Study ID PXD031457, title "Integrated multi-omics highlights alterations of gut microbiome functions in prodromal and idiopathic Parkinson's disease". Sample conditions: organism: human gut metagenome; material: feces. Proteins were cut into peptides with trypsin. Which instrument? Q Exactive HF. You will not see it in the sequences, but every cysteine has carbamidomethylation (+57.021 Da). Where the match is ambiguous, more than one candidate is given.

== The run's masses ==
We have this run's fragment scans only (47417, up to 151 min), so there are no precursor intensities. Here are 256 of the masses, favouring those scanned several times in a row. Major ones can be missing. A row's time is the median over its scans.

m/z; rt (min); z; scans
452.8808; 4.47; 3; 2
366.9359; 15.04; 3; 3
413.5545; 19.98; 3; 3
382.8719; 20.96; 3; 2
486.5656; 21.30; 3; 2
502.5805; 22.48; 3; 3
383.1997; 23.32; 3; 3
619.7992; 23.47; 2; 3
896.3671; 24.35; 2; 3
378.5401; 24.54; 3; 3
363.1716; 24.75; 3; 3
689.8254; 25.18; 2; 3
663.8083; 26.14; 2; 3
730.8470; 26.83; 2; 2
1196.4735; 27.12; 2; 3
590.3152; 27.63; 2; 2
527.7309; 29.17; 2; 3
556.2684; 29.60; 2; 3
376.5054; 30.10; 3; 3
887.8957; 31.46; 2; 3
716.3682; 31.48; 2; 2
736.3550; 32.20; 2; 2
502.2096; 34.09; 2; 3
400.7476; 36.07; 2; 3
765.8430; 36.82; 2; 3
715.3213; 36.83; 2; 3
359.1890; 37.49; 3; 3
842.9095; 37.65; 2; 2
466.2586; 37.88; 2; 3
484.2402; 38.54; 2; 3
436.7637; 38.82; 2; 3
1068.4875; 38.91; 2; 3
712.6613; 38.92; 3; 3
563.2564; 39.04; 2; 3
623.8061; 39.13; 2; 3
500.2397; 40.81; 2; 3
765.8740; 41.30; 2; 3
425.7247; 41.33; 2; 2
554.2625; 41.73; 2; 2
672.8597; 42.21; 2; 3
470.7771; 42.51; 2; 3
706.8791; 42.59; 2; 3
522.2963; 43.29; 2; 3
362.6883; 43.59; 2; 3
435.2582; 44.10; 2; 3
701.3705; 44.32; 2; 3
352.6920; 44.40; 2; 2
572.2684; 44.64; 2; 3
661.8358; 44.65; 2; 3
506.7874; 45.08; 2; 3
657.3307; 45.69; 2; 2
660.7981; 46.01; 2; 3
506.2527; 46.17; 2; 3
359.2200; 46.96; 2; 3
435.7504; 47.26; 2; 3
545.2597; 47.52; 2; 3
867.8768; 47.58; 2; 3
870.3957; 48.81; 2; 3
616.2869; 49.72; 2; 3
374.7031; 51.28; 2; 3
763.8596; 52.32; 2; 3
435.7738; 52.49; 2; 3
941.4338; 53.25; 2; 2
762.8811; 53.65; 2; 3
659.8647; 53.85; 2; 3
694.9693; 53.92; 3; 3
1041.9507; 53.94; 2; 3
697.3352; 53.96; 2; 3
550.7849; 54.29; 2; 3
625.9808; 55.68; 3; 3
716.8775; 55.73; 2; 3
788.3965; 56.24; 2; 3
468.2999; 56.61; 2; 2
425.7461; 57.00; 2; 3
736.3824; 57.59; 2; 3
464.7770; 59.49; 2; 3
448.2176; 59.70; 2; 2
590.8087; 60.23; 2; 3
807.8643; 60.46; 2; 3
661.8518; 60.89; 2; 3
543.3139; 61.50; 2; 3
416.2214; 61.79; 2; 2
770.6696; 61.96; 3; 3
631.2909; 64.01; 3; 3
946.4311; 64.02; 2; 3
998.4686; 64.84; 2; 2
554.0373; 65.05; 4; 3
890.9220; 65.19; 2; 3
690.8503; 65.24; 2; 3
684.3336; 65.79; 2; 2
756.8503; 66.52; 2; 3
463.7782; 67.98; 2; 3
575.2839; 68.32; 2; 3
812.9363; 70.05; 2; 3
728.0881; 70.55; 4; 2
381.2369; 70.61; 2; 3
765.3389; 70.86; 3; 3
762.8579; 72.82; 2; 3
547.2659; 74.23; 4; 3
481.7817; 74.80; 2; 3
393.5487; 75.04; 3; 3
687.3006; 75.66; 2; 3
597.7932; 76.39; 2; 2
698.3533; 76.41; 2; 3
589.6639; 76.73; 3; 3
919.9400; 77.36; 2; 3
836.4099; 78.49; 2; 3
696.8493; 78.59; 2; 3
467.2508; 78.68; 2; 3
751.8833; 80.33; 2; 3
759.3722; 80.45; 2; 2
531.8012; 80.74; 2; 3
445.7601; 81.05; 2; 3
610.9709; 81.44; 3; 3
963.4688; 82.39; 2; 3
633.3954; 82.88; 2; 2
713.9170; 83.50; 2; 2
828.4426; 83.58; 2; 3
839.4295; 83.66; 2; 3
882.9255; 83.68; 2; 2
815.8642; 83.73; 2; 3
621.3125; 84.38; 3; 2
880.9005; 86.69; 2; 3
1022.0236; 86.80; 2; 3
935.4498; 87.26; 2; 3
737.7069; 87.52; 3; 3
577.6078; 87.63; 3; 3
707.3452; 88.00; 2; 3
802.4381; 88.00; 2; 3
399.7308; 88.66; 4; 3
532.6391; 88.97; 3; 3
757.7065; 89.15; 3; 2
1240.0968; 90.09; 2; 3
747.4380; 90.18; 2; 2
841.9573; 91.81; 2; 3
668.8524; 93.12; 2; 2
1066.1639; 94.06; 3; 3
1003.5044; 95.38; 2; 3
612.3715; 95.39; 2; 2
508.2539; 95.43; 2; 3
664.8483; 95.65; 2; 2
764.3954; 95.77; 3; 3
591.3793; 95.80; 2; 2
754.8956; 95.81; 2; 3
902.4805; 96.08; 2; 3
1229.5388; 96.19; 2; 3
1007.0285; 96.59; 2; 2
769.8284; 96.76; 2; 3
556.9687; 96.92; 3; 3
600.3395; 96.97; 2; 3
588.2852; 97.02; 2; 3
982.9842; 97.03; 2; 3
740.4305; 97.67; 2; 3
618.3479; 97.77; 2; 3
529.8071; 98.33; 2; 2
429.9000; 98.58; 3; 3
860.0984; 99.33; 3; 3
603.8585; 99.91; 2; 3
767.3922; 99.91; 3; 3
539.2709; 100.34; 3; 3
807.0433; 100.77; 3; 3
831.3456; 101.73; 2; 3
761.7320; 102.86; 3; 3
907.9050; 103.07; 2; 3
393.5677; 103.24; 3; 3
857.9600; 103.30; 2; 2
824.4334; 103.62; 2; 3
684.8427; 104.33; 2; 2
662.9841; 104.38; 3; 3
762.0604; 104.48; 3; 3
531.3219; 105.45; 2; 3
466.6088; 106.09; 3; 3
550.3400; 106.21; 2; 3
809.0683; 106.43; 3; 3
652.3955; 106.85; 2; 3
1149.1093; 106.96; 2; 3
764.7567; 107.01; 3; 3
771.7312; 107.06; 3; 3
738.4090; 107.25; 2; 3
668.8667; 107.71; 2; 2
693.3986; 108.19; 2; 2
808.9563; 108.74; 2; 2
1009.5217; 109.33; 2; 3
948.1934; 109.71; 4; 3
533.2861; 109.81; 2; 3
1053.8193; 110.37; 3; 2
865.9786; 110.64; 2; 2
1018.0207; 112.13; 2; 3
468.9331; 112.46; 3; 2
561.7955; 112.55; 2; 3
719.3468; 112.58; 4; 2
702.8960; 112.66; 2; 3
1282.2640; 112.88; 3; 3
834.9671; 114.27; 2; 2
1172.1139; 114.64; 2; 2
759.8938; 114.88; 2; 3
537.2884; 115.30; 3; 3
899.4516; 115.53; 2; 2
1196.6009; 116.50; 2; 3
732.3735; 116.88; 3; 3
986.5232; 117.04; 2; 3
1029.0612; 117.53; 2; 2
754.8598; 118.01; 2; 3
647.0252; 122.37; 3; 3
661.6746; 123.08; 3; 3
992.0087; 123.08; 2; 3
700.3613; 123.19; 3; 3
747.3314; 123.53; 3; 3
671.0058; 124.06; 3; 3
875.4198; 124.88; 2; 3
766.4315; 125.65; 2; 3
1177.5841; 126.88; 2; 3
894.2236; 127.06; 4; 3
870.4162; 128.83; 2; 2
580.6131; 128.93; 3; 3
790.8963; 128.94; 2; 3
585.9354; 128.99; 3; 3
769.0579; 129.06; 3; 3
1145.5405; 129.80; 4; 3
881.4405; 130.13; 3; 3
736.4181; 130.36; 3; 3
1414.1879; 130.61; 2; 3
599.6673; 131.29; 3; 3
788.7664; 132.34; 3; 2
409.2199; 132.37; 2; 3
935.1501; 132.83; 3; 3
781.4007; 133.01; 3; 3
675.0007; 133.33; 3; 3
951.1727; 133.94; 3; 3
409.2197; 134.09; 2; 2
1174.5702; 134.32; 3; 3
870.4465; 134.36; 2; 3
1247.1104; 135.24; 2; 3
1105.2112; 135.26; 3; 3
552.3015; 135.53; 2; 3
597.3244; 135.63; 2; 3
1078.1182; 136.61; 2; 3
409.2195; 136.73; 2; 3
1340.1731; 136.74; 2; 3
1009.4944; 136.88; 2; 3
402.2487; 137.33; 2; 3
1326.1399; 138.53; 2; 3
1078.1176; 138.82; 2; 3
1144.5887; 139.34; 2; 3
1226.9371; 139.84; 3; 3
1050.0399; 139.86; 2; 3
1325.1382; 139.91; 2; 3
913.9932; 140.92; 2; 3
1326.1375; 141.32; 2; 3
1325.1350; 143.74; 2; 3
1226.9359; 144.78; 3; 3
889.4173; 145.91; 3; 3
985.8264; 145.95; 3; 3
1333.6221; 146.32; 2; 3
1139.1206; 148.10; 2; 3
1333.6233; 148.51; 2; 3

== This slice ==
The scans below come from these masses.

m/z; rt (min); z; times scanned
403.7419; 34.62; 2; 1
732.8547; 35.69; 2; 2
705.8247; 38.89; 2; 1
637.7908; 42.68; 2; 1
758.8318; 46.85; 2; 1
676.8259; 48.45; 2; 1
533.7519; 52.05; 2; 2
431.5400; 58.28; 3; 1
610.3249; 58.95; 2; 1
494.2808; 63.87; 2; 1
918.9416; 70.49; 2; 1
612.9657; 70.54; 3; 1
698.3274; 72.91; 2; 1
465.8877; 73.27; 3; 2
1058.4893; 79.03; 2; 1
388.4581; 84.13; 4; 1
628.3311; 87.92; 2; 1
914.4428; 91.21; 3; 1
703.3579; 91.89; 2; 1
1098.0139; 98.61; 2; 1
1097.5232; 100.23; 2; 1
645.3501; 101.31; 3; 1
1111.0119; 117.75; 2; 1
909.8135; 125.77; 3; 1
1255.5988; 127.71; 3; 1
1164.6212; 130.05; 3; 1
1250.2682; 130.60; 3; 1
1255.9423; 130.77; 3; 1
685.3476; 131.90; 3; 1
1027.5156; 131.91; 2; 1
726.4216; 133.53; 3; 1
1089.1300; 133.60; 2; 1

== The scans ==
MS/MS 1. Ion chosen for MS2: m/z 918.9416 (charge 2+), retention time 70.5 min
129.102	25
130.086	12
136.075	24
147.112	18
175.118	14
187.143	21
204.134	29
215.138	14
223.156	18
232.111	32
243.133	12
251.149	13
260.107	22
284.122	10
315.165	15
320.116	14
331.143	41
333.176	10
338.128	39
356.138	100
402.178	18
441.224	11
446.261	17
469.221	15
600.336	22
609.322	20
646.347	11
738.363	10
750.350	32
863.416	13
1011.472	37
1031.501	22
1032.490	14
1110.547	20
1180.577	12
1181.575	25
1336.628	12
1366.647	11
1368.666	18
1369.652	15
Possible sequences:
1. MSHISTGGGASLEYLEGK (secure, 99%)
Marked peaks: 129.10 -> y1-H2O | 130.09 -> y1-NH3 | 136.08 -> imm. Y | 147.11 -> y1 | 204.13 -> y2 | 215.14 -> internal-LE-CO | 223.16 -> internal-HI-CO | 243.13 -> internal-LE | 251.15 -> internal-HI | 315.17 -> y3-H2O | 333.18 -> y3 | 338.13 -> b3-H2O | 356.14 -> b3 | 441.22 -> a4 | 446.26 -> y4 | 469.22 -> b4 | 609.32 -> y5 | 738.36 -> y6 | 1180.58 -> y12 | 1368.67 -> y14

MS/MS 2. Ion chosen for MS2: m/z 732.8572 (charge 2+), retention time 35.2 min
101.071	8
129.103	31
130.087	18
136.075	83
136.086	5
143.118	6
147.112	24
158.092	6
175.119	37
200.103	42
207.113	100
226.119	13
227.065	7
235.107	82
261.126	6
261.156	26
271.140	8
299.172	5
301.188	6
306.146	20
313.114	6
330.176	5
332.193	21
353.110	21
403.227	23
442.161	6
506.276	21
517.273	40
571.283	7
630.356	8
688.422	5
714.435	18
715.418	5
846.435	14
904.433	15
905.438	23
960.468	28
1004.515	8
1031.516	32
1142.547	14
Possible sequences:
1. AYAQANDTINAANK (secure, 99%)
Marked peaks: 101.07 -> imm. Q | 129.10 -> y1-H2O | 130.09 -> y1-NH3 | 136.08 -> imm. Y | 147.11 -> y1 | 200.10 -> internal-AQ | 207.11 -> a2 | 235.11 -> b2 | 261.16 -> y2 | 271.14 -> internal-AQA | 299.17 -> internal-INA | 306.15 -> b3 | 332.19 -> y3 | 403.23 -> y4 | 517.27 -> y5 | 571.28 -> y11-H2O^2 | 630.36 -> y6 | 846.44 -> y8 | 960.47 -> y9 | 1031.52 -> y10 | 1142.55 -> y11-NH3

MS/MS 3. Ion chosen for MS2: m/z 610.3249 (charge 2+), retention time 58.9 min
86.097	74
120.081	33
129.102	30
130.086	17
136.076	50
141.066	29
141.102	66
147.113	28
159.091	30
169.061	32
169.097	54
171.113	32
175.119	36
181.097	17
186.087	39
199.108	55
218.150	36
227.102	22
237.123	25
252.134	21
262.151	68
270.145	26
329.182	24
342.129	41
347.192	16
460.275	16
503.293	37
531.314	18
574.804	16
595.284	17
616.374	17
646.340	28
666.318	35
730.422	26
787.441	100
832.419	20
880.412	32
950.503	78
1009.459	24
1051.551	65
Possible sequences:
1. APTYGNISQLR (secure, 99%)
Marked peaks: 86.10 -> imm. L/I | 136.08 -> imm. Y | 141.10 -> a2 | 169.10 -> b2 | 171.11 -> internal-PT-CO | 175.12 -> y1 | 181.10 -> internal-PT-H2O | 199.11 -> internal-PT | 252.13 -> b3-H2O | 270.15 -> b3 | 329.18 -> internal-ISQ | 503.29 -> y4 | 574.80 -> y10^2 | 616.37 -> y5 | 730.42 -> y6 | 787.44 -> y7 | 950.50 -> y8 | 1051.55 -> y9

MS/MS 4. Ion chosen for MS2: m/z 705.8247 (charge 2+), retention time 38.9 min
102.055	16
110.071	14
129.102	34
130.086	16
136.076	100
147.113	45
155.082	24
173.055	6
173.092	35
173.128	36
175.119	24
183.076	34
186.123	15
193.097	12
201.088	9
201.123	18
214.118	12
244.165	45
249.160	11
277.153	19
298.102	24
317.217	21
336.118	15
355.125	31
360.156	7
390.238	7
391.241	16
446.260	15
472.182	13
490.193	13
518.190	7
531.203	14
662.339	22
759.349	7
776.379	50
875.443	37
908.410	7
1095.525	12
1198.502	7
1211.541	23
Possible sequences:
1. EADGYVNSEEAVK (secure, 99%)
Marked peaks: 102.06 -> a1 | 129.10 -> y1-H2O | 130.09 -> y1-NH3 | 136.08 -> imm. Y | 147.11 -> y1 | 173.06 -> internal-DG | 173.09 -> a2 | 183.08 -> b2-H2O | 186.12 -> internal-VN-CO | 201.09 -> b2 | 214.12 -> internal-VN | 298.10 -> b3-H2O | 317.22 -> y3 | 336.12 -> internal-DGY | 355.13 -> b4-H2O | 446.26 -> y4 | 518.19 -> b5-H2O | 662.34 -> y6 | 759.35 -> y7-NH3 | 776.38 -> y7 | 875.44 -> y8 | 1095.53 -> y10

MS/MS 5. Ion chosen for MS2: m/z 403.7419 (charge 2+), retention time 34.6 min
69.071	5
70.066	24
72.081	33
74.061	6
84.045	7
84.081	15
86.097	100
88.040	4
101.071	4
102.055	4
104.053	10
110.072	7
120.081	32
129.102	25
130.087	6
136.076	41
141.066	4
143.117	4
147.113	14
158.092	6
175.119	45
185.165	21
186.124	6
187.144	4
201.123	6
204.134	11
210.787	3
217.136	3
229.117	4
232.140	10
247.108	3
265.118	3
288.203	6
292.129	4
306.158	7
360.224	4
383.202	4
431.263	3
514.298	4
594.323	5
Possible sequences:
1. IVYAGVGK (probable, 90%)
Marked peaks: 72.08 -> imm. V | 84.08 -> imm. K-NH3 | 86.10 -> imm. L/I | 129.10 -> y1-H2O | 130.09 -> y1-NH3 | 136.08 -> imm. Y | 147.11 -> y1 | 185.17 -> a2 | 186.12 -> y2-H2O | 204.13 -> y2 | 292.13 -> internal-YAG | 360.22 -> y4 | 431.26 -> y5 | 594.32 -> y6

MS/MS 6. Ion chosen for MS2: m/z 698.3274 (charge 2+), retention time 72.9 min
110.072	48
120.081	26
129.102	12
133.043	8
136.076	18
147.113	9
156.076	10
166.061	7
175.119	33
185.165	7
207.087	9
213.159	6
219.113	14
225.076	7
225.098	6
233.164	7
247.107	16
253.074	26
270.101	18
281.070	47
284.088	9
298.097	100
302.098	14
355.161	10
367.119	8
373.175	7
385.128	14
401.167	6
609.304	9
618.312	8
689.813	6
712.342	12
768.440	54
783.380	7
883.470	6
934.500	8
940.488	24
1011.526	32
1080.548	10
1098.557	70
Possible sequences:
1. CHSAGDGLYFLR (secure, 99%)
Marked peaks: 110.07 -> imm. H | 120.08 -> imm. F | 133.04 -> a1 | 136.08 -> imm. Y | 175.12 -> y1 | 207.09 -> internal-HS-H2O | 225.10 -> internal-HS | 270.10 -> a2 | 298.10 -> b2 | 367.12 -> b3-H2O | 385.13 -> b3 | 609.30 -> y11-H2O^2 | 618.31 -> y11^2 | 689.81 -> p-NH3^2 | 768.44 -> y6 | 883.47 -> y7 | 940.49 -> y8 | 1011.53 -> y9 | 1080.55 -> y10-H2O | 1098.56 -> y10

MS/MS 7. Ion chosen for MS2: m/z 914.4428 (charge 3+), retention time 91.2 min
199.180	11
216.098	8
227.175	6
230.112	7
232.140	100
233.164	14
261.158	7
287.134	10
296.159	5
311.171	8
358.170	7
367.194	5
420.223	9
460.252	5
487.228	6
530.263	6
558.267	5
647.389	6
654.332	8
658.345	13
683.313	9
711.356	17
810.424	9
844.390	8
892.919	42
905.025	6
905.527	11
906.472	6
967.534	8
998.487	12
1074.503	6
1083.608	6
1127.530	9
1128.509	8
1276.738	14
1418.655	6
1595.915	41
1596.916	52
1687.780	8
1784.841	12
Possible sequences:
1. ISQAATQWAPPTAYQEGMVGPHWSK (probable, 90%)
Marked peaks: 287.13 -> internal-SQA | 296.16 -> internal-PPT | 311.17 -> b3-H2O | 358.17 -> internal-SQAA | 367.19 -> internal-APPT | 420.22 -> y3 | 487.23 -> internal-ATQW | 530.26 -> internal-PPTAY | 654.33 -> y5 | 711.36 -> y6 | 810.42 -> y7 | 844.39 -> y15^2 | 892.92 -> y16^2 | 998.49 -> y9 | 1127.53 -> y10 | 1418.66 -> y12 | 1687.78 -> y15 | 1784.84 -> y16

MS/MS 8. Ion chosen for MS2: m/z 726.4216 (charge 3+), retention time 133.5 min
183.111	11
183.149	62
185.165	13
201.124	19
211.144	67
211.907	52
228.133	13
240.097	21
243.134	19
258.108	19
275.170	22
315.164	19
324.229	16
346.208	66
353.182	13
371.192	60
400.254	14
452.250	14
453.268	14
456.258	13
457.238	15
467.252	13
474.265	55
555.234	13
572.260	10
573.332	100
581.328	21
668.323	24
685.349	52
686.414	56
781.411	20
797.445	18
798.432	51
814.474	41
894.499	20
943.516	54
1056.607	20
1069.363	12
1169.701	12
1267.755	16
Possible sequences:
1. ISNIQEILPLLEQIVQAGAK (secure, 99%)
Marked peaks: 183.11 -> b2-H2O | 183.15 -> internal-LP-CO | 201.12 -> b2 | 211.14 -> internal-LP | 228.13 -> internal-NI | 240.10 -> internal-QE-H2O | 243.13 -> internal-EI | 258.11 -> internal-QE | 275.17 -> y3 | 315.16 -> b3 | 324.23 -> internal-ILP | 346.21 -> y4 | 353.18 -> internal-IQE-H2O | 371.19 -> internal-IQE | 453.27 -> internal-EILP | 457.24 -> y5-NH3 | 474.27 -> y5 | 573.33 -> y6 | 581.33 -> internal-PLLEQ | 668.32 -> b6-NH3 | 685.35 -> b6 | 686.41 -> y7 | 781.41 -> b7-NH3 | 797.45 -> y8-NH3 | 798.43 -> b7 | 814.47 -> y8 | 943.52 -> y9 | 1056.61 -> y10

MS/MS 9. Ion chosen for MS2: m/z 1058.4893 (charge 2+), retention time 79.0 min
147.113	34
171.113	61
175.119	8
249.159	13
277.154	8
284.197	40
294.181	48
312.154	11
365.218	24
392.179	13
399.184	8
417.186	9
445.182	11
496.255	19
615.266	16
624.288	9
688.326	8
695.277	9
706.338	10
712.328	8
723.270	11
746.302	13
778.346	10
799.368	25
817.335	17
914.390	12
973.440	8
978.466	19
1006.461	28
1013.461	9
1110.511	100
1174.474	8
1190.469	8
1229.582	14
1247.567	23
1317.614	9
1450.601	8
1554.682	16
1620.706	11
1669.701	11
Possible sequences:
1. AVLYDGSYHPVDSSEMAFK (secure, 99%)
Marked peaks: 147.11 -> y1 | 171.11 -> b2 | 277.15 -> y2-NH3 | 284.20 -> b3 | 294.18 -> y2 | 312.15 -> internal-PVD | 365.22 -> y3 | 392.18 -> internal-LYD | 399.18 -> internal-PVDS | 445.18 -> internal-GSYH | 496.26 -> y4 | 624.29 -> y11^2 | 688.33 -> b7-H2O | 706.34 -> b7 | 712.33 -> y6 | 799.37 -> y7 | 914.39 -> y8 | 973.44 -> y17^2 | 978.47 -> a9 | 1006.46 -> b9 | 1013.46 -> y9 | 1110.51 -> y10 | 1247.57 -> y11 | 1317.61 -> b12 | 1554.68 -> y14 | 1620.71 -> b15 | 1669.70 -> y15

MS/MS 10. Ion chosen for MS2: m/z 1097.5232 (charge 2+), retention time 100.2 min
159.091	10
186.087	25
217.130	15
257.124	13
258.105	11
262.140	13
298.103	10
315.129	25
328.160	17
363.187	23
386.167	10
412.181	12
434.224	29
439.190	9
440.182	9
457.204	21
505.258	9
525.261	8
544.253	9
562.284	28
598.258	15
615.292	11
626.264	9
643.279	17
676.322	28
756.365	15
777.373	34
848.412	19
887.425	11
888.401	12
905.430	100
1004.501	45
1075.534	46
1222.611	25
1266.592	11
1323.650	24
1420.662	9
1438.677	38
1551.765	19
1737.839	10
Possible sequences:
1. AAGQEWLDTFAVGATNGAATDK (secure, 99%)
Marked peaks: 159.09 -> imm. W | 186.09 -> internal-GQ | 257.12 -> internal-AGQ | 262.14 -> y2 | 315.13 -> internal-GQE | 328.16 -> b4 | 363.19 -> y3 | 386.17 -> internal-AGQE | 434.22 -> y4 | 439.19 -> b5-H2O | 440.18 -> b5-NH3 | 457.20 -> b5 | 505.26 -> y5 | 562.28 -> y6 | 643.28 -> b6 | 676.32 -> y7 | 756.37 -> b7 | 777.37 -> y8 | 848.41 -> y9 | 887.43 -> y10-H2O | 888.40 -> y10-NH3 | 905.43 -> y10 | 1004.50 -> y11 | 1075.53 -> y12 | 1222.61 -> y13 | 1323.65 -> y14 | 1420.66 -> y15-H2O | 1438.68 -> y15 | 1551.77 -> y16 | 1737.84 -> y17

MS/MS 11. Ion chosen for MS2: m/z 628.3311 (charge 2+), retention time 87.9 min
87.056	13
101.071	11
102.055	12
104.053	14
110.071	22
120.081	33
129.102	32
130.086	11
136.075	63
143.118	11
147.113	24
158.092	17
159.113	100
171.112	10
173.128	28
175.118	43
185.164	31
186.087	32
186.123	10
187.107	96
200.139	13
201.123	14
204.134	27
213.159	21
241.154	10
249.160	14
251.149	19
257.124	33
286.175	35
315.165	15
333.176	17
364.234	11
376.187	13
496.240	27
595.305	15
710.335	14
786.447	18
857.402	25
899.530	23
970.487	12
Possible sequences:
1. SVVLFDVYEGK (secure, 99%)
Marked peaks: 102.06 -> imm. E | 120.08 -> imm. F | 129.10 -> y1-H2O | 130.09 -> y1-NH3 | 136.08 -> imm. Y | 147.11 -> y1 | 159.11 -> a2 | 185.16 -> internal-VL-CO | 186.12 -> y2-H2O | 187.11 -> b2 | 204.13 -> y2 | 213.16 -> internal-VL | 286.18 -> b3 | 315.17 -> y3-H2O | 333.18 -> y3 | 376.19 -> internal-LFD | 496.24 -> y4 | 595.31 -> y5 | 710.34 -> y6 | 857.40 -> y7 | 970.49 -> y8

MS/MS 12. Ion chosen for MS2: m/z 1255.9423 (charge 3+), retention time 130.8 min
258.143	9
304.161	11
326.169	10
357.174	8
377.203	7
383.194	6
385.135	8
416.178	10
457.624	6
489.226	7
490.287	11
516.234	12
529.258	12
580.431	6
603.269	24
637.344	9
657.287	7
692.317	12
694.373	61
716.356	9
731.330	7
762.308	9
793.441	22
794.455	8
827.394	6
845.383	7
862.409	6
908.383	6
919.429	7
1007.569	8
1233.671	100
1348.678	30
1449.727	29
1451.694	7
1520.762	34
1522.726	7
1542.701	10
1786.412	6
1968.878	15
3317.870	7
Possible sequences:
1. TANELYGIENFTDM[Oxidation]IGDETIATDPETLVGFLTEK as its M+2 isotope (probable, 85%)
2. none of these (outside chance, 15%)
Marked peaks: 258.14 -> y2-H2O | 357.17 -> internal-NEL | 377.20 -> y3 | 416.18 -> b4 | 490.29 -> y4 | 529.26 -> b5 | 637.34 -> y5 | 692.32 -> b6 | 694.37 -> y6 | 716.36 -> y13-H2O^2 | 731.33 -> b7-H2O | 793.44 -> y7 | 845.38 -> b8-NH3 | 862.41 -> b8 | 1007.57 -> y9 | 1233.67 -> y11 | 1348.68 -> y12 | 1449.73 -> y13 | 1451.69 -> y26^2 | 1520.76 -> y14

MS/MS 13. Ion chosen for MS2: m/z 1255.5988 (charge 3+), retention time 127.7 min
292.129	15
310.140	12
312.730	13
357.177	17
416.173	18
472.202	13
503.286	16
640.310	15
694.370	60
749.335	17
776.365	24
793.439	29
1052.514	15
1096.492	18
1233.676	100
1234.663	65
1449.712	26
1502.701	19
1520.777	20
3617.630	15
Possible sequences:
1. TANELYGIENFTDM[Oxidation]IGDETIATDPETLVGFLTEK as its M+1 isotope (uncertain, 60%)
2. none of these (uncertain, 40%)
Marked peaks: 416.17 -> b4 | 694.37 -> y6 | 749.34 -> b7 | 793.44 -> y7 | 1233.68 -> y11 | 1449.71 -> y13 | 1520.78 -> y14 | 3617.63 -> b33

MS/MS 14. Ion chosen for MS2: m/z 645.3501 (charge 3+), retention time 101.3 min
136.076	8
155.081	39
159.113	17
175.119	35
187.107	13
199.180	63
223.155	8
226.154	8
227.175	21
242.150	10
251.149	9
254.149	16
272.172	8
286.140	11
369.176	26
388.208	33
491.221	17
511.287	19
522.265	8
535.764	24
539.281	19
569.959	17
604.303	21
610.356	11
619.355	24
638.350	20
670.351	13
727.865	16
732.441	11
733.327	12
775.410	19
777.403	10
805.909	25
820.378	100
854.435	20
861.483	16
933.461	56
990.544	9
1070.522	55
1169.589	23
Possible sequences: unassigned

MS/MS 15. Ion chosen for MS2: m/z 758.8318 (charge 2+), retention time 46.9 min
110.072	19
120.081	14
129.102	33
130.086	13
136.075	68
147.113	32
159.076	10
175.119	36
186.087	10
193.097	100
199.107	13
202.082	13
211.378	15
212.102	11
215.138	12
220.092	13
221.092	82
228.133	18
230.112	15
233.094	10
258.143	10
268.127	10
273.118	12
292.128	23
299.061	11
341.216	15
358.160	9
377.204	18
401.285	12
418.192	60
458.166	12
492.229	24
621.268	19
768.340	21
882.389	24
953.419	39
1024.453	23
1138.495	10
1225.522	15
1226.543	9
Possible sequences:
1. GYASNAANFEDTEK (secure, 99%)
Marked peaks: 120.08 -> imm. F | 129.10 -> y1-H2O | 130.09 -> y1-NH3 | 136.08 -> imm. Y | 147.11 -> y1 | 159.08 -> internal-AS | 186.09 -> internal-NA | 193.10 -> a2 | 202.08 -> internal-SN | 221.09 -> b2 | 258.14 -> y2-H2O | 273.12 -> internal-ASN | 292.13 -> b3 | 377.20 -> y3 | 492.23 -> y4 | 621.27 -> y5 | 768.34 -> y6 | 882.39 -> y7 | 953.42 -> y8 | 1024.45 -> y9 | 1138.50 -> y10 | 1225.52 -> y11

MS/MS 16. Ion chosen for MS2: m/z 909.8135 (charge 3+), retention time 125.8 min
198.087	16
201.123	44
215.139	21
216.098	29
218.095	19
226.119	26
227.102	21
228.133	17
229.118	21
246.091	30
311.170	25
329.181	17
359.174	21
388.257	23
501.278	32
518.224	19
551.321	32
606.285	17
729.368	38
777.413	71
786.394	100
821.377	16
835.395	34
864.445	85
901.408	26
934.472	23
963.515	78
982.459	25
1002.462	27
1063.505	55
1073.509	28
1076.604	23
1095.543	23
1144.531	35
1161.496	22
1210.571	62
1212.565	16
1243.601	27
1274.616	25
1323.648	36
Possible sequences:
1. DIPEHTAGIEFILNTLVSPEYGAIK (secure, 99%)
Marked peaks: 198.09 -> internal-NT-H2O | 201.12 -> a2 | 215.14 -> internal-TL | 216.10 -> internal-NT | 227.10 -> internal-PE | 228.13 -> internal-LN | 229.12 -> b2 | 311.17 -> internal-LNT-H2O | 329.18 -> internal-LNT | 388.26 -> y4 | 518.22 -> internal-PEYGA | 551.32 -> y5 | 777.41 -> y7 | 821.38 -> b8 | 864.45 -> y8 | 934.47 -> b9 | 963.52 -> y9 | 1063.51 -> b10 | 1076.60 -> y10 | 1210.57 -> b11 | 1323.65 -> b12

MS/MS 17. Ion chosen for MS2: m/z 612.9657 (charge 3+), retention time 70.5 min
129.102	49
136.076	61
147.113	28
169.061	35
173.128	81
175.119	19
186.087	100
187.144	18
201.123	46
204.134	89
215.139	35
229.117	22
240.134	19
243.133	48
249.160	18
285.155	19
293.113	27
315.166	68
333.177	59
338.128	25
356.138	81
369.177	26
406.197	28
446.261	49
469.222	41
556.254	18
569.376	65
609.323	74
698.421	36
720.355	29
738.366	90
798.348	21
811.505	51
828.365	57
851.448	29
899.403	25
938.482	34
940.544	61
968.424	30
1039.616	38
The same neutral mass as scan 1, at another charge and at about the same time. Recurring here: that scan's b3, b4, y1, y2, y3, y4, y5 and y6.
Possible sequences:
1. MSHISTGGGASLEYLEGK (secure, 99%)
Marked peaks: 129.10 -> y1-H2O | 136.08 -> imm. Y | 147.11 -> y1 | 173.13 -> internal-IS-CO | 186.09 -> internal-GGA | 201.12 -> internal-IS | 204.13 -> y2 | 215.14 -> internal-LE-CO | 243.13 -> internal-LE | 293.11 -> internal-EY | 315.17 -> y3-H2O | 333.18 -> y3 | 338.13 -> b3-H2O | 356.14 -> b3 | 406.20 -> internal-LEY | 446.26 -> y4 | 469.22 -> b4 | 556.25 -> b5 | 609.32 -> y5 | 720.36 -> y6-H2O | 738.37 -> y6 | 828.37 -> b9 | 851.45 -> y7 | 899.40 -> b10 | 938.48 -> y8 | 968.42 -> b11-H2O

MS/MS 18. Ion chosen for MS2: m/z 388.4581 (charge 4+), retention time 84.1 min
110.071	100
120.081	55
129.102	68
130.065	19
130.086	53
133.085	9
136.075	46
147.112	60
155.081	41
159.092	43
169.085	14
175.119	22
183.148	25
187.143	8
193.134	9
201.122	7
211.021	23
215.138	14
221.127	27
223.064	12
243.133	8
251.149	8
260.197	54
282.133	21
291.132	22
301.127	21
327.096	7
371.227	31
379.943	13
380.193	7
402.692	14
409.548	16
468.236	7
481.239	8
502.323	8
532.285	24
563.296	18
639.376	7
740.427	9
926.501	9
Possible sequences:
1. NPLYHWTHLELK (secure, 99%)
Marked peaks: 110.07 -> imm. H | 129.10 -> y1-H2O | 130.09 -> y1-NH3 | 136.08 -> imm. Y | 147.11 -> y1 | 159.09 -> imm. W | 215.14 -> internal-LE-CO | 243.13 -> internal-LE | 251.15 -> internal-HL | 260.20 -> y2 | 301.13 -> internal-YH | 371.23 -> y3-H2O | 380.19 -> internal-HLE | 409.55 -> y9^3 | 481.24 -> internal-THLE | 502.32 -> y4 | 532.29 -> y8^2 | 639.38 -> y5 | 740.43 -> y6 | 926.50 -> y7

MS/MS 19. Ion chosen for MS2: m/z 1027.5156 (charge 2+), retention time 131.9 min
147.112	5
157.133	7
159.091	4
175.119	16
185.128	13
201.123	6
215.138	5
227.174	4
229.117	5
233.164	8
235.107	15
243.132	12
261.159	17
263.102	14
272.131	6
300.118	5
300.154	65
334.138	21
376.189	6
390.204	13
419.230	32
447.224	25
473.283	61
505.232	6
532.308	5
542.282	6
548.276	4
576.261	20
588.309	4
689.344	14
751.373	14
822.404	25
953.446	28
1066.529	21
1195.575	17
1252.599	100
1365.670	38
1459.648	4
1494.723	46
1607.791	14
Possible sequences:
1. LADFIEIGELMAYDALNR (secure, 99%)
Marked peaks: 157.13 -> a2 | 175.12 -> y1 | 185.13 -> b2 | 215.14 -> internal-IE-CO | 233.16 -> internal-FI-CO | 235.11 -> internal-AY | 243.13 -> internal-IE | 261.16 -> internal-FI | 263.10 -> internal-DF | 272.13 -> y2-NH3 | 300.15 -> b3 | 334.14 -> internal-ADF | 390.20 -> internal-FIE | 419.23 -> a4 | 447.22 -> b4 | 473.28 -> y4 | 505.23 -> internal-DFIE | 588.31 -> y5 | 689.34 -> b6 | 751.37 -> y6 | 822.40 -> y7 | 953.45 -> y8 | 1066.53 -> y9 | 1195.58 -> y10 | 1252.60 -> y11 | 1365.67 -> y12 | 1494.72 -> y13 | 1607.79 -> y14

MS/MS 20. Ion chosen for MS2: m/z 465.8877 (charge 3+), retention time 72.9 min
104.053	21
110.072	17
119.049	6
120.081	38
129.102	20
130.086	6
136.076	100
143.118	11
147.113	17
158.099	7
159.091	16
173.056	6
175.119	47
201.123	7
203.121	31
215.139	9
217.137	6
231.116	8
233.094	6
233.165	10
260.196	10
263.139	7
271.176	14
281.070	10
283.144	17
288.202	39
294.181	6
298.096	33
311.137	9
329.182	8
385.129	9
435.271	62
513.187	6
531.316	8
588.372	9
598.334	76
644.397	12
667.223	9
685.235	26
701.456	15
Same neutral mass as scan 6, in a different charge state and at about the same time. Recurring here: scan 6's b2, b3 and y1.
Possible sequences:
1. CHSAGDGLYFLR (secure, 99%)
Marked peaks: 110.07 -> imm. H | 120.08 -> imm. F | 136.08 -> imm. Y | 173.06 -> internal-GD | 175.12 -> y1 | 271.18 -> y2-NH3 | 283.14 -> internal-YF-CO | 288.20 -> y2 | 298.10 -> b2 | 311.14 -> internal-YF | 385.13 -> b3 | 435.27 -> y3 | 513.19 -> b5 | 598.33 -> y4 | 667.22 -> b7-H2O | 685.24 -> b7

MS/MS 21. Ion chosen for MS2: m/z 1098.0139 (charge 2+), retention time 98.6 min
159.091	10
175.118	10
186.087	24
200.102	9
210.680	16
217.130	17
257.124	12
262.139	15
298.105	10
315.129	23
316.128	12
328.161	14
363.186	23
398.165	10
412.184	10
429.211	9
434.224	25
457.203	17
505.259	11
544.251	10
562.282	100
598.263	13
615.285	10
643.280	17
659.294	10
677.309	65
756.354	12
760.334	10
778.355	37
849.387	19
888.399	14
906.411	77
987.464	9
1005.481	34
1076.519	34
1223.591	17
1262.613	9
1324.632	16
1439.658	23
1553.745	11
Against scan 10, the neutral mass is about 0.98 Da heavier. Recurring here: scan 10's b4, b5, b6, y2, y3, y4, y5 and y6. Moved by the same mass: that scan's y7 to 677.31, y8 to 778.36, y9 to 849.39, y10 to 906.41, y11 to 1005.48.
Possible sequences:
1. AAGQEWLDTFAVGATN[Deamidated]GAATDK (secure, 99%)
Marked peaks: 159.09 -> imm. W | 186.09 -> internal-GQ | 200.10 -> b3 | 257.12 -> internal-AGQ | 262.14 -> y2 | 315.13 -> internal-GQE | 316.13 -> internal-EW | 328.16 -> b4 | 363.19 -> y3 | 429.21 -> a5 | 434.22 -> y4 | 457.20 -> b5 | 505.26 -> y5 | 562.28 -> y6 | 615.29 -> a6 | 643.28 -> b6 | 659.29 -> y7-H2O | 677.31 -> y7 | 778.36 -> y8 | 849.39 -> y9 | 888.40 -> y10-H2O | 906.41 -> y10 | 987.46 -> y11-H2O | 1005.48 -> y11 | 1076.52 -> y12 | 1223.59 -> y13 | 1324.63 -> y14 | 1439.66 -> y15

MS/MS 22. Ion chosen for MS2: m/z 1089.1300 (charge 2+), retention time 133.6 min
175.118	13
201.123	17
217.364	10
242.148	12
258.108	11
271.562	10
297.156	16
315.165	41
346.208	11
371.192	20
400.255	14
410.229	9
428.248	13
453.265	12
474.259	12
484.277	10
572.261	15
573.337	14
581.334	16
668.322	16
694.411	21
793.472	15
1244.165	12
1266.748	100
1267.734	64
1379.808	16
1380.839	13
Same neutral mass as scan 8, in a different charge state and at about the same time. The peaks in common include that scan's b2, b3, y4, y5 and y6.
Possible sequences:
1. ISNIQEILPLLEQIVQAGAK (probable, 90%)
Marked peaks: 201.12 -> b2 | 242.15 -> internal-IQ | 258.11 -> internal-QE | 297.16 -> b3-H2O | 315.17 -> b3 | 346.21 -> y4 | 371.19 -> internal-IQE | 400.26 -> a4 | 428.25 -> b4 | 474.26 -> y5 | 484.28 -> internal-IQEI | 573.34 -> y6 | 668.32 -> b6-NH3 | 694.41 -> internal-PLLEQI | 1266.75 -> y12 | 1379.81 -> y13

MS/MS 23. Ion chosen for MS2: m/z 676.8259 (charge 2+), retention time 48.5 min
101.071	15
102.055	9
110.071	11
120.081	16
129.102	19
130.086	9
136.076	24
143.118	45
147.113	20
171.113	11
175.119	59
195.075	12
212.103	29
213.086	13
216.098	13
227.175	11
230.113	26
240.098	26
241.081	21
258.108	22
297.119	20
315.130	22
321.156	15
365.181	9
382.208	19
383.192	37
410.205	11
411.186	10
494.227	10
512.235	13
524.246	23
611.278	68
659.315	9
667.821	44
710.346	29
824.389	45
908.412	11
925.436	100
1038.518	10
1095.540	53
Possible sequences:
1. QEGITNVSGYER (secure, 99%)
Marked peaks: 101.07 -> a1 | 102.06 -> imm. E | 136.08 -> imm. Y | 143.12 -> internal-GI-CO | 171.11 -> internal-GI | 175.12 -> y1 | 216.10 -> internal-TN | 230.11 -> a2 | 240.10 -> b2-H2O | 241.08 -> b2-NH3 | 258.11 -> b2 | 297.12 -> b3-H2O | 315.13 -> b3 | 410.21 -> b4-H2O | 411.19 -> b4-NH3 | 512.24 -> b5-NH3 | 524.25 -> y4 | 611.28 -> y5 | 667.82 -> p-H2O^2 | 710.35 -> y6 | 824.39 -> y7 | 908.41 -> y8-NH3 | 925.44 -> y8 | 1038.52 -> y9 | 1095.54 -> y10

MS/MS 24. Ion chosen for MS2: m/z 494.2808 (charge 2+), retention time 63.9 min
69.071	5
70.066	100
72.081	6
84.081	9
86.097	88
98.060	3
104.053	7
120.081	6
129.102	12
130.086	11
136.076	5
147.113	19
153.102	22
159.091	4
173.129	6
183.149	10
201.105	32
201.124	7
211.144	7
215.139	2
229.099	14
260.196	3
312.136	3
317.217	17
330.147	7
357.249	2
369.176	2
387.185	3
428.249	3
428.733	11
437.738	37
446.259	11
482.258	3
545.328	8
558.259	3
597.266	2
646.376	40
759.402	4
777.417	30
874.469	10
Possible sequences:
1. IPMTVEGLK (secure, 99%)
Marked peaks: 70.07 -> imm. P | 72.08 -> imm. V | 84.08 -> imm. K-NH3 | 86.10 -> imm. L/I | 104.05 -> imm. M | 129.10 -> y1-H2O | 130.09 -> y1-NH3 | 147.11 -> y1 | 173.13 -> internal-TV-CO | 183.15 -> a2 | 201.11 -> internal-PM-CO | 201.12 -> internal-TV | 211.14 -> b2 | 229.10 -> internal-PM | 260.20 -> y2 | 312.14 -> internal-PMT-H2O | 317.22 -> y3 | 330.15 -> internal-PMT | 387.19 -> internal-TVEG | 428.25 -> y4-H2O | 428.73 -> y8-H2O^2 | 437.74 -> y8^2 | 446.26 -> y4 | 545.33 -> y5 | 558.26 -> internal-PMTVE | 646.38 -> y6 | 759.40 -> y7-H2O | 777.42 -> y7 | 874.47 -> y8

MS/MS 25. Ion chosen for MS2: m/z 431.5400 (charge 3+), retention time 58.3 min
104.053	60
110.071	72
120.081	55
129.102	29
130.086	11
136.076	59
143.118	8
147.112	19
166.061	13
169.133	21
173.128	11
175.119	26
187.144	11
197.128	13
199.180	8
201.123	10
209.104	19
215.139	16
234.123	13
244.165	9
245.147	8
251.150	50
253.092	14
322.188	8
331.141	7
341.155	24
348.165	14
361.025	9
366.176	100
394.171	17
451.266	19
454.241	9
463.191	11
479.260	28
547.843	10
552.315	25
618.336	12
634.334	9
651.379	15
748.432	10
Possible sequences:
1. LHDIMNDIHAN (secure, 99%)
Marked peaks: 104.05 -> imm. M | 110.07 -> imm. H | 209.10 -> internal-HA | 251.15 -> b2 | 253.09 -> internal-HD | 322.19 -> internal-IHA | 341.16 -> y3 | 348.17 -> b3-H2O | 366.18 -> b3 | 451.27 -> a4 | 454.24 -> y4 | 479.26 -> b4

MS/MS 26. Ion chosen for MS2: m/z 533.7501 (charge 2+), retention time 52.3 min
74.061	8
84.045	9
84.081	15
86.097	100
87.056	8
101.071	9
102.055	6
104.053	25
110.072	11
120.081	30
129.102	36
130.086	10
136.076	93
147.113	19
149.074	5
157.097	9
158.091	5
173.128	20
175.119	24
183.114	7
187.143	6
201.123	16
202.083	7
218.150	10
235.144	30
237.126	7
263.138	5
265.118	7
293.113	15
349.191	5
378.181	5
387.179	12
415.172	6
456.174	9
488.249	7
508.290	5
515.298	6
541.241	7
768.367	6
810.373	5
Possible sequences:
1. YVYEYMAK (favoured, 65%)
2. none of these (outside chance, 35%)
Marked peaks: 84.05 -> imm. E-H2O | 84.08 -> imm. K-NH3 | 102.06 -> imm. E | 104.05 -> imm. M | 129.10 -> y1-H2O | 130.09 -> y1-NH3 | 136.08 -> imm. Y | 147.11 -> y1 | 201.12 -> y2-NH3 | 218.15 -> y2 | 235.14 -> a2 | 263.14 -> b2 | 349.19 -> y3 | 456.17 -> internal-YEY

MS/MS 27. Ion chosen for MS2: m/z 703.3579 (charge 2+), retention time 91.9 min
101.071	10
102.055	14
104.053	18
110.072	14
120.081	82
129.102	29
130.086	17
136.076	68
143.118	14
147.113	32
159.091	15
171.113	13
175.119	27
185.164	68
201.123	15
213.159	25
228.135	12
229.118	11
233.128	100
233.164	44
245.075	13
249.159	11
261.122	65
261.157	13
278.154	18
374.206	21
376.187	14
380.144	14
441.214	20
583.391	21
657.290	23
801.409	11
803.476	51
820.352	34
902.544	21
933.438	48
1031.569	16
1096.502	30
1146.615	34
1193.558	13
Possible sequences:
1. LVPYLYSEYMK (secure, 99%)
Marked peaks: 102.06 -> imm. E | 104.05 -> imm. M | 129.10 -> y1-H2O | 130.09 -> y1-NH3 | 136.08 -> imm. Y | 147.11 -> y1 | 185.16 -> a2 | 213.16 -> b2 | 233.13 -> internal-PY-CO | 261.12 -> internal-PY | 278.15 -> y2 | 374.21 -> internal-PYL | 380.14 -> internal-YSE | 441.21 -> y3 | 657.29 -> y5 | 820.35 -> y6 | 933.44 -> y7 | 1096.50 -> y8 | 1193.56 -> y9

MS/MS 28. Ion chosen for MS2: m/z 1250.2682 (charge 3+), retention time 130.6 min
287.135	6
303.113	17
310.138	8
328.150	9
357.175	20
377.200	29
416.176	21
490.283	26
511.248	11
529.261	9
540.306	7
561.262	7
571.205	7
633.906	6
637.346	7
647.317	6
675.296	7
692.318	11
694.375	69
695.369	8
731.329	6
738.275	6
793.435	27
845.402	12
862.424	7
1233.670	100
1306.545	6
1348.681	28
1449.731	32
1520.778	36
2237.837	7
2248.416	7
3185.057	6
Possible sequences:
1. TANELYGIENFTDMIGDETIATDPETLVGFLTEK as its M+1 isotope (probable, 90%)
Marked peaks: 287.14 -> b3 | 310.14 -> internal-PET-H2O | 328.15 -> internal-PET | 357.18 -> internal-NEL | 377.20 -> y3 | 416.18 -> b4 | 490.28 -> y4 | 511.25 -> b5-H2O | 529.26 -> b5 | 637.35 -> y5 | 675.30 -> b6-NH3 | 692.32 -> b6 | 694.38 -> y6 | 731.33 -> b7-H2O | 793.44 -> y7 | 845.40 -> b8-NH3 | 862.42 -> b8 | 1233.67 -> y11 | 1348.68 -> y12 | 1449.73 -> y13 | 1520.78 -> y14

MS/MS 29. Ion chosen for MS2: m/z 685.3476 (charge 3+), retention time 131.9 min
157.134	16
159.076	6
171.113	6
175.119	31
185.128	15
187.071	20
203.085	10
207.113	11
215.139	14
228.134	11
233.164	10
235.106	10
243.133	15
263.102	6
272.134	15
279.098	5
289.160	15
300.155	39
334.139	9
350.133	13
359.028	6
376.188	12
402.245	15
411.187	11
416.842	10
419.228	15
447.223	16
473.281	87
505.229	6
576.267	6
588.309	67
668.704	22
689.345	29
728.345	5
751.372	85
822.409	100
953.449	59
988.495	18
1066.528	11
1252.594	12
The same neutral mass as scan 19, at another charge and at about the same time. Shared peaks include that scan's y1, y4, y5, y6, y7, y8, y9 and y11.
Possible sequences:
1. LADFIEIGELMAYDALNR (secure, 99%)
Marked peaks: 157.13 -> a2 | 159.08 -> internal-AD-CO | 171.11 -> internal-IG | 175.12 -> y1 | 185.13 -> b2 | 187.07 -> internal-AD | 203.09 -> internal-MA | 207.11 -> internal-AY-CO | 215.14 -> internal-IE-CO | 228.13 -> internal-LN | 235.11 -> internal-AY | 243.13 -> internal-IE | 263.10 -> internal-DF | 272.13 -> y2-NH3 | 279.10 -> internal-YD | 289.16 -> y2 | 300.16 -> b3 | 334.14 -> internal-ADF | 350.13 -> internal-AYD | 376.19 -> y6^2 | 402.25 -> y3 | 419.23 -> a4 | 447.22 -> b4 | 473.28 -> y4 | 505.23 -> internal-DFIE | 588.31 -> y5 | 689.35 -> b6 | 751.37 -> y6 | 822.41 -> y7 | 953.45 -> y8 | 988.50 -> b9 | 1066.53 -> y9 | 1252.59 -> y11

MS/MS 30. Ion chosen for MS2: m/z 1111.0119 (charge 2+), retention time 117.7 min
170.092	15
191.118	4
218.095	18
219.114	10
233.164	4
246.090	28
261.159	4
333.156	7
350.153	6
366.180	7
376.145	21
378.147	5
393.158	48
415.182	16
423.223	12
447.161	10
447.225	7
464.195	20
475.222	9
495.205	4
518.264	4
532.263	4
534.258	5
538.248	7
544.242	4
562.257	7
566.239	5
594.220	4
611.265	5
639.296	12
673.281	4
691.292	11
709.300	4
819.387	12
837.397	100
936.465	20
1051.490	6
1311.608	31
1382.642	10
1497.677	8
Possible sequences:
1. NMFAFLDAPYDVPTTDFEK (secure, 99%)
Marked peaks: 191.12 -> internal-FA-CO | 218.10 -> a2 | 219.11 -> internal-FA | 233.16 -> internal-FL-CO | 246.09 -> b2 | 261.16 -> internal-FL | 350.15 -> internal-MFA | 366.18 -> internal-FAF | 393.16 -> b3 | 415.18 -> internal-PTTD | 423.22 -> y3 | 447.23 -> internal-AFLD | 464.20 -> b4 | 538.25 -> y4 | 611.27 -> b5 | 639.30 -> y5 | 691.29 -> internal-PTTDFE | 819.39 -> y7-H2O | 837.40 -> y7 | 936.47 -> y8 | 1051.49 -> y9 | 1311.61 -> y11 | 1382.64 -> y12 | 1497.68 -> y13

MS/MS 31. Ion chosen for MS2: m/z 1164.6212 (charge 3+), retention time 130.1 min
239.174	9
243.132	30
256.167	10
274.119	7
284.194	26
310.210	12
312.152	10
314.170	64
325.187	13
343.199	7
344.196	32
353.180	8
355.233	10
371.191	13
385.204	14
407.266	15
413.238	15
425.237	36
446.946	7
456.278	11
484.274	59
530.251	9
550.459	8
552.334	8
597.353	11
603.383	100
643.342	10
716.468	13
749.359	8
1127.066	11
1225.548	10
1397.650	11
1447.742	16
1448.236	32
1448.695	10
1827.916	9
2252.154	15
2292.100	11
Possible sequences:
1. AVLEALPVIDFAPDVIHCNDWQTGLLPVFLK as its M+1 isotope (probable, 90%)
Marked peaks: 284.19 -> b3 | 310.21 -> internal-LPV | 312.15 -> internal-PDV | 314.17 -> internal-LEA | 344.20 -> internal-PVF | 407.27 -> y3 | 413.24 -> b4 | 425.24 -> internal-PVID | 456.28 -> a5 | 484.27 -> b5 | 597.35 -> b6 | 603.38 -> y5 | 643.34 -> internal-PVIDFA | 716.47 -> y6 | 1447.74 -> y25^2 | 1448.24 -> y25^2 isotope | 1827.92 -> y15 | 2252.15 -> y19

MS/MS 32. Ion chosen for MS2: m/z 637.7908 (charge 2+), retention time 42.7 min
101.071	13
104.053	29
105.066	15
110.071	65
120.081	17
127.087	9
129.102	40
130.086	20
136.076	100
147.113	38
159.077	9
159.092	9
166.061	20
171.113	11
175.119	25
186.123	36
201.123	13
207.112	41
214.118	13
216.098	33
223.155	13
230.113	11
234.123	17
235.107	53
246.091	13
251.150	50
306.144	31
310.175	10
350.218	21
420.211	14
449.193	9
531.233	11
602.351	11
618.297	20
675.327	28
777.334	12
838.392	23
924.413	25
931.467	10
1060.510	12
Possible sequences:
1. YAAMYGPTTGDK (secure, 99%)
Marked peaks: 104.05 -> imm. M | 129.10 -> y1-H2O | 130.09 -> y1-NH3 | 136.08 -> imm. Y | 147.11 -> y1 | 159.08 -> internal-TG | 207.11 -> a2 | 235.11 -> b2 | 306.14 -> b3 | 420.21 -> y4 | 675.33 -> y7 | 838.39 -> y8

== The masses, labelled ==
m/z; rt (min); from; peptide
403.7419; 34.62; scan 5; IVYAGVGK
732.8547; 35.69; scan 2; AYAQANDTINAANK
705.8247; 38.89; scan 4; EADGYVNSEEAVK
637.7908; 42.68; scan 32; YAAMYGPTTGDK
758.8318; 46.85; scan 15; GYASNAANFEDTEK
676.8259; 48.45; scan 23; QEGITNVSGYER
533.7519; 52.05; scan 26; YVYEYMAK (uncertain)
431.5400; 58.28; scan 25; LHDIMNDIHAN
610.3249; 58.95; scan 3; APTYGNISQLR
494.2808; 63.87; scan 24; IPMTVEGLK
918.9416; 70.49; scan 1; MSHISTGGGASLEYLEGK
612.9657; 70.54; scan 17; MSHISTGGGASLEYLEGK
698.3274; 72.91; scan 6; CHSAGDGLYFLR
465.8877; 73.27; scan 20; CHSAGDGLYFLR
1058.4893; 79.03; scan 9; AVLYDGSYHPVDSSEMAFK
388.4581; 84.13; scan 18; NPLYHWTHLELK
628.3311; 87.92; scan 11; SVVLFDVYEGK
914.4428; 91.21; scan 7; ISQAATQWAPPTAYQEGMVGPHWSK
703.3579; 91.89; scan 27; LVPYLYSEYMK
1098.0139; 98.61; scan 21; AAGQEWLDTFAVGATN[Deamidated]GAATDK
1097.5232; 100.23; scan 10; AAGQEWLDTFAVGATNGAATDK
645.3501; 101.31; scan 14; unassigned
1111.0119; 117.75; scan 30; NMFAFLDAPYDVPTTDFEK
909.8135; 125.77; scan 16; DIPEHTAGIEFILNTLVSPEYGAIK
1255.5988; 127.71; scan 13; TANELYGIENFTDM[Oxidation]IGDETIATDPETLVGFLTEK as its M+1 isotope (uncertain)
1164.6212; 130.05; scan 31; AVLEALPVIDFAPDVIHCNDWQTGLLPVFLK as its M+1 isotope
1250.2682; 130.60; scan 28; TANELYGIENFTDMIGDETIATDPETLVGFLTEK as its M+1 isotope
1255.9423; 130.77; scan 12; TANELYGIENFTDM[Oxidation]IGDETIATDPETLVGFLTEK as its M+2 isotope
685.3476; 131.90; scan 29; LADFIEIGELMAYDALNR
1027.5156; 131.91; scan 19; LADFIEIGELMAYDALNR
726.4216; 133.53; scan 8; ISNIQEILPLLEQIVQAGAK
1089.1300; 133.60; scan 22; ISNIQEILPLLEQIVQAGAK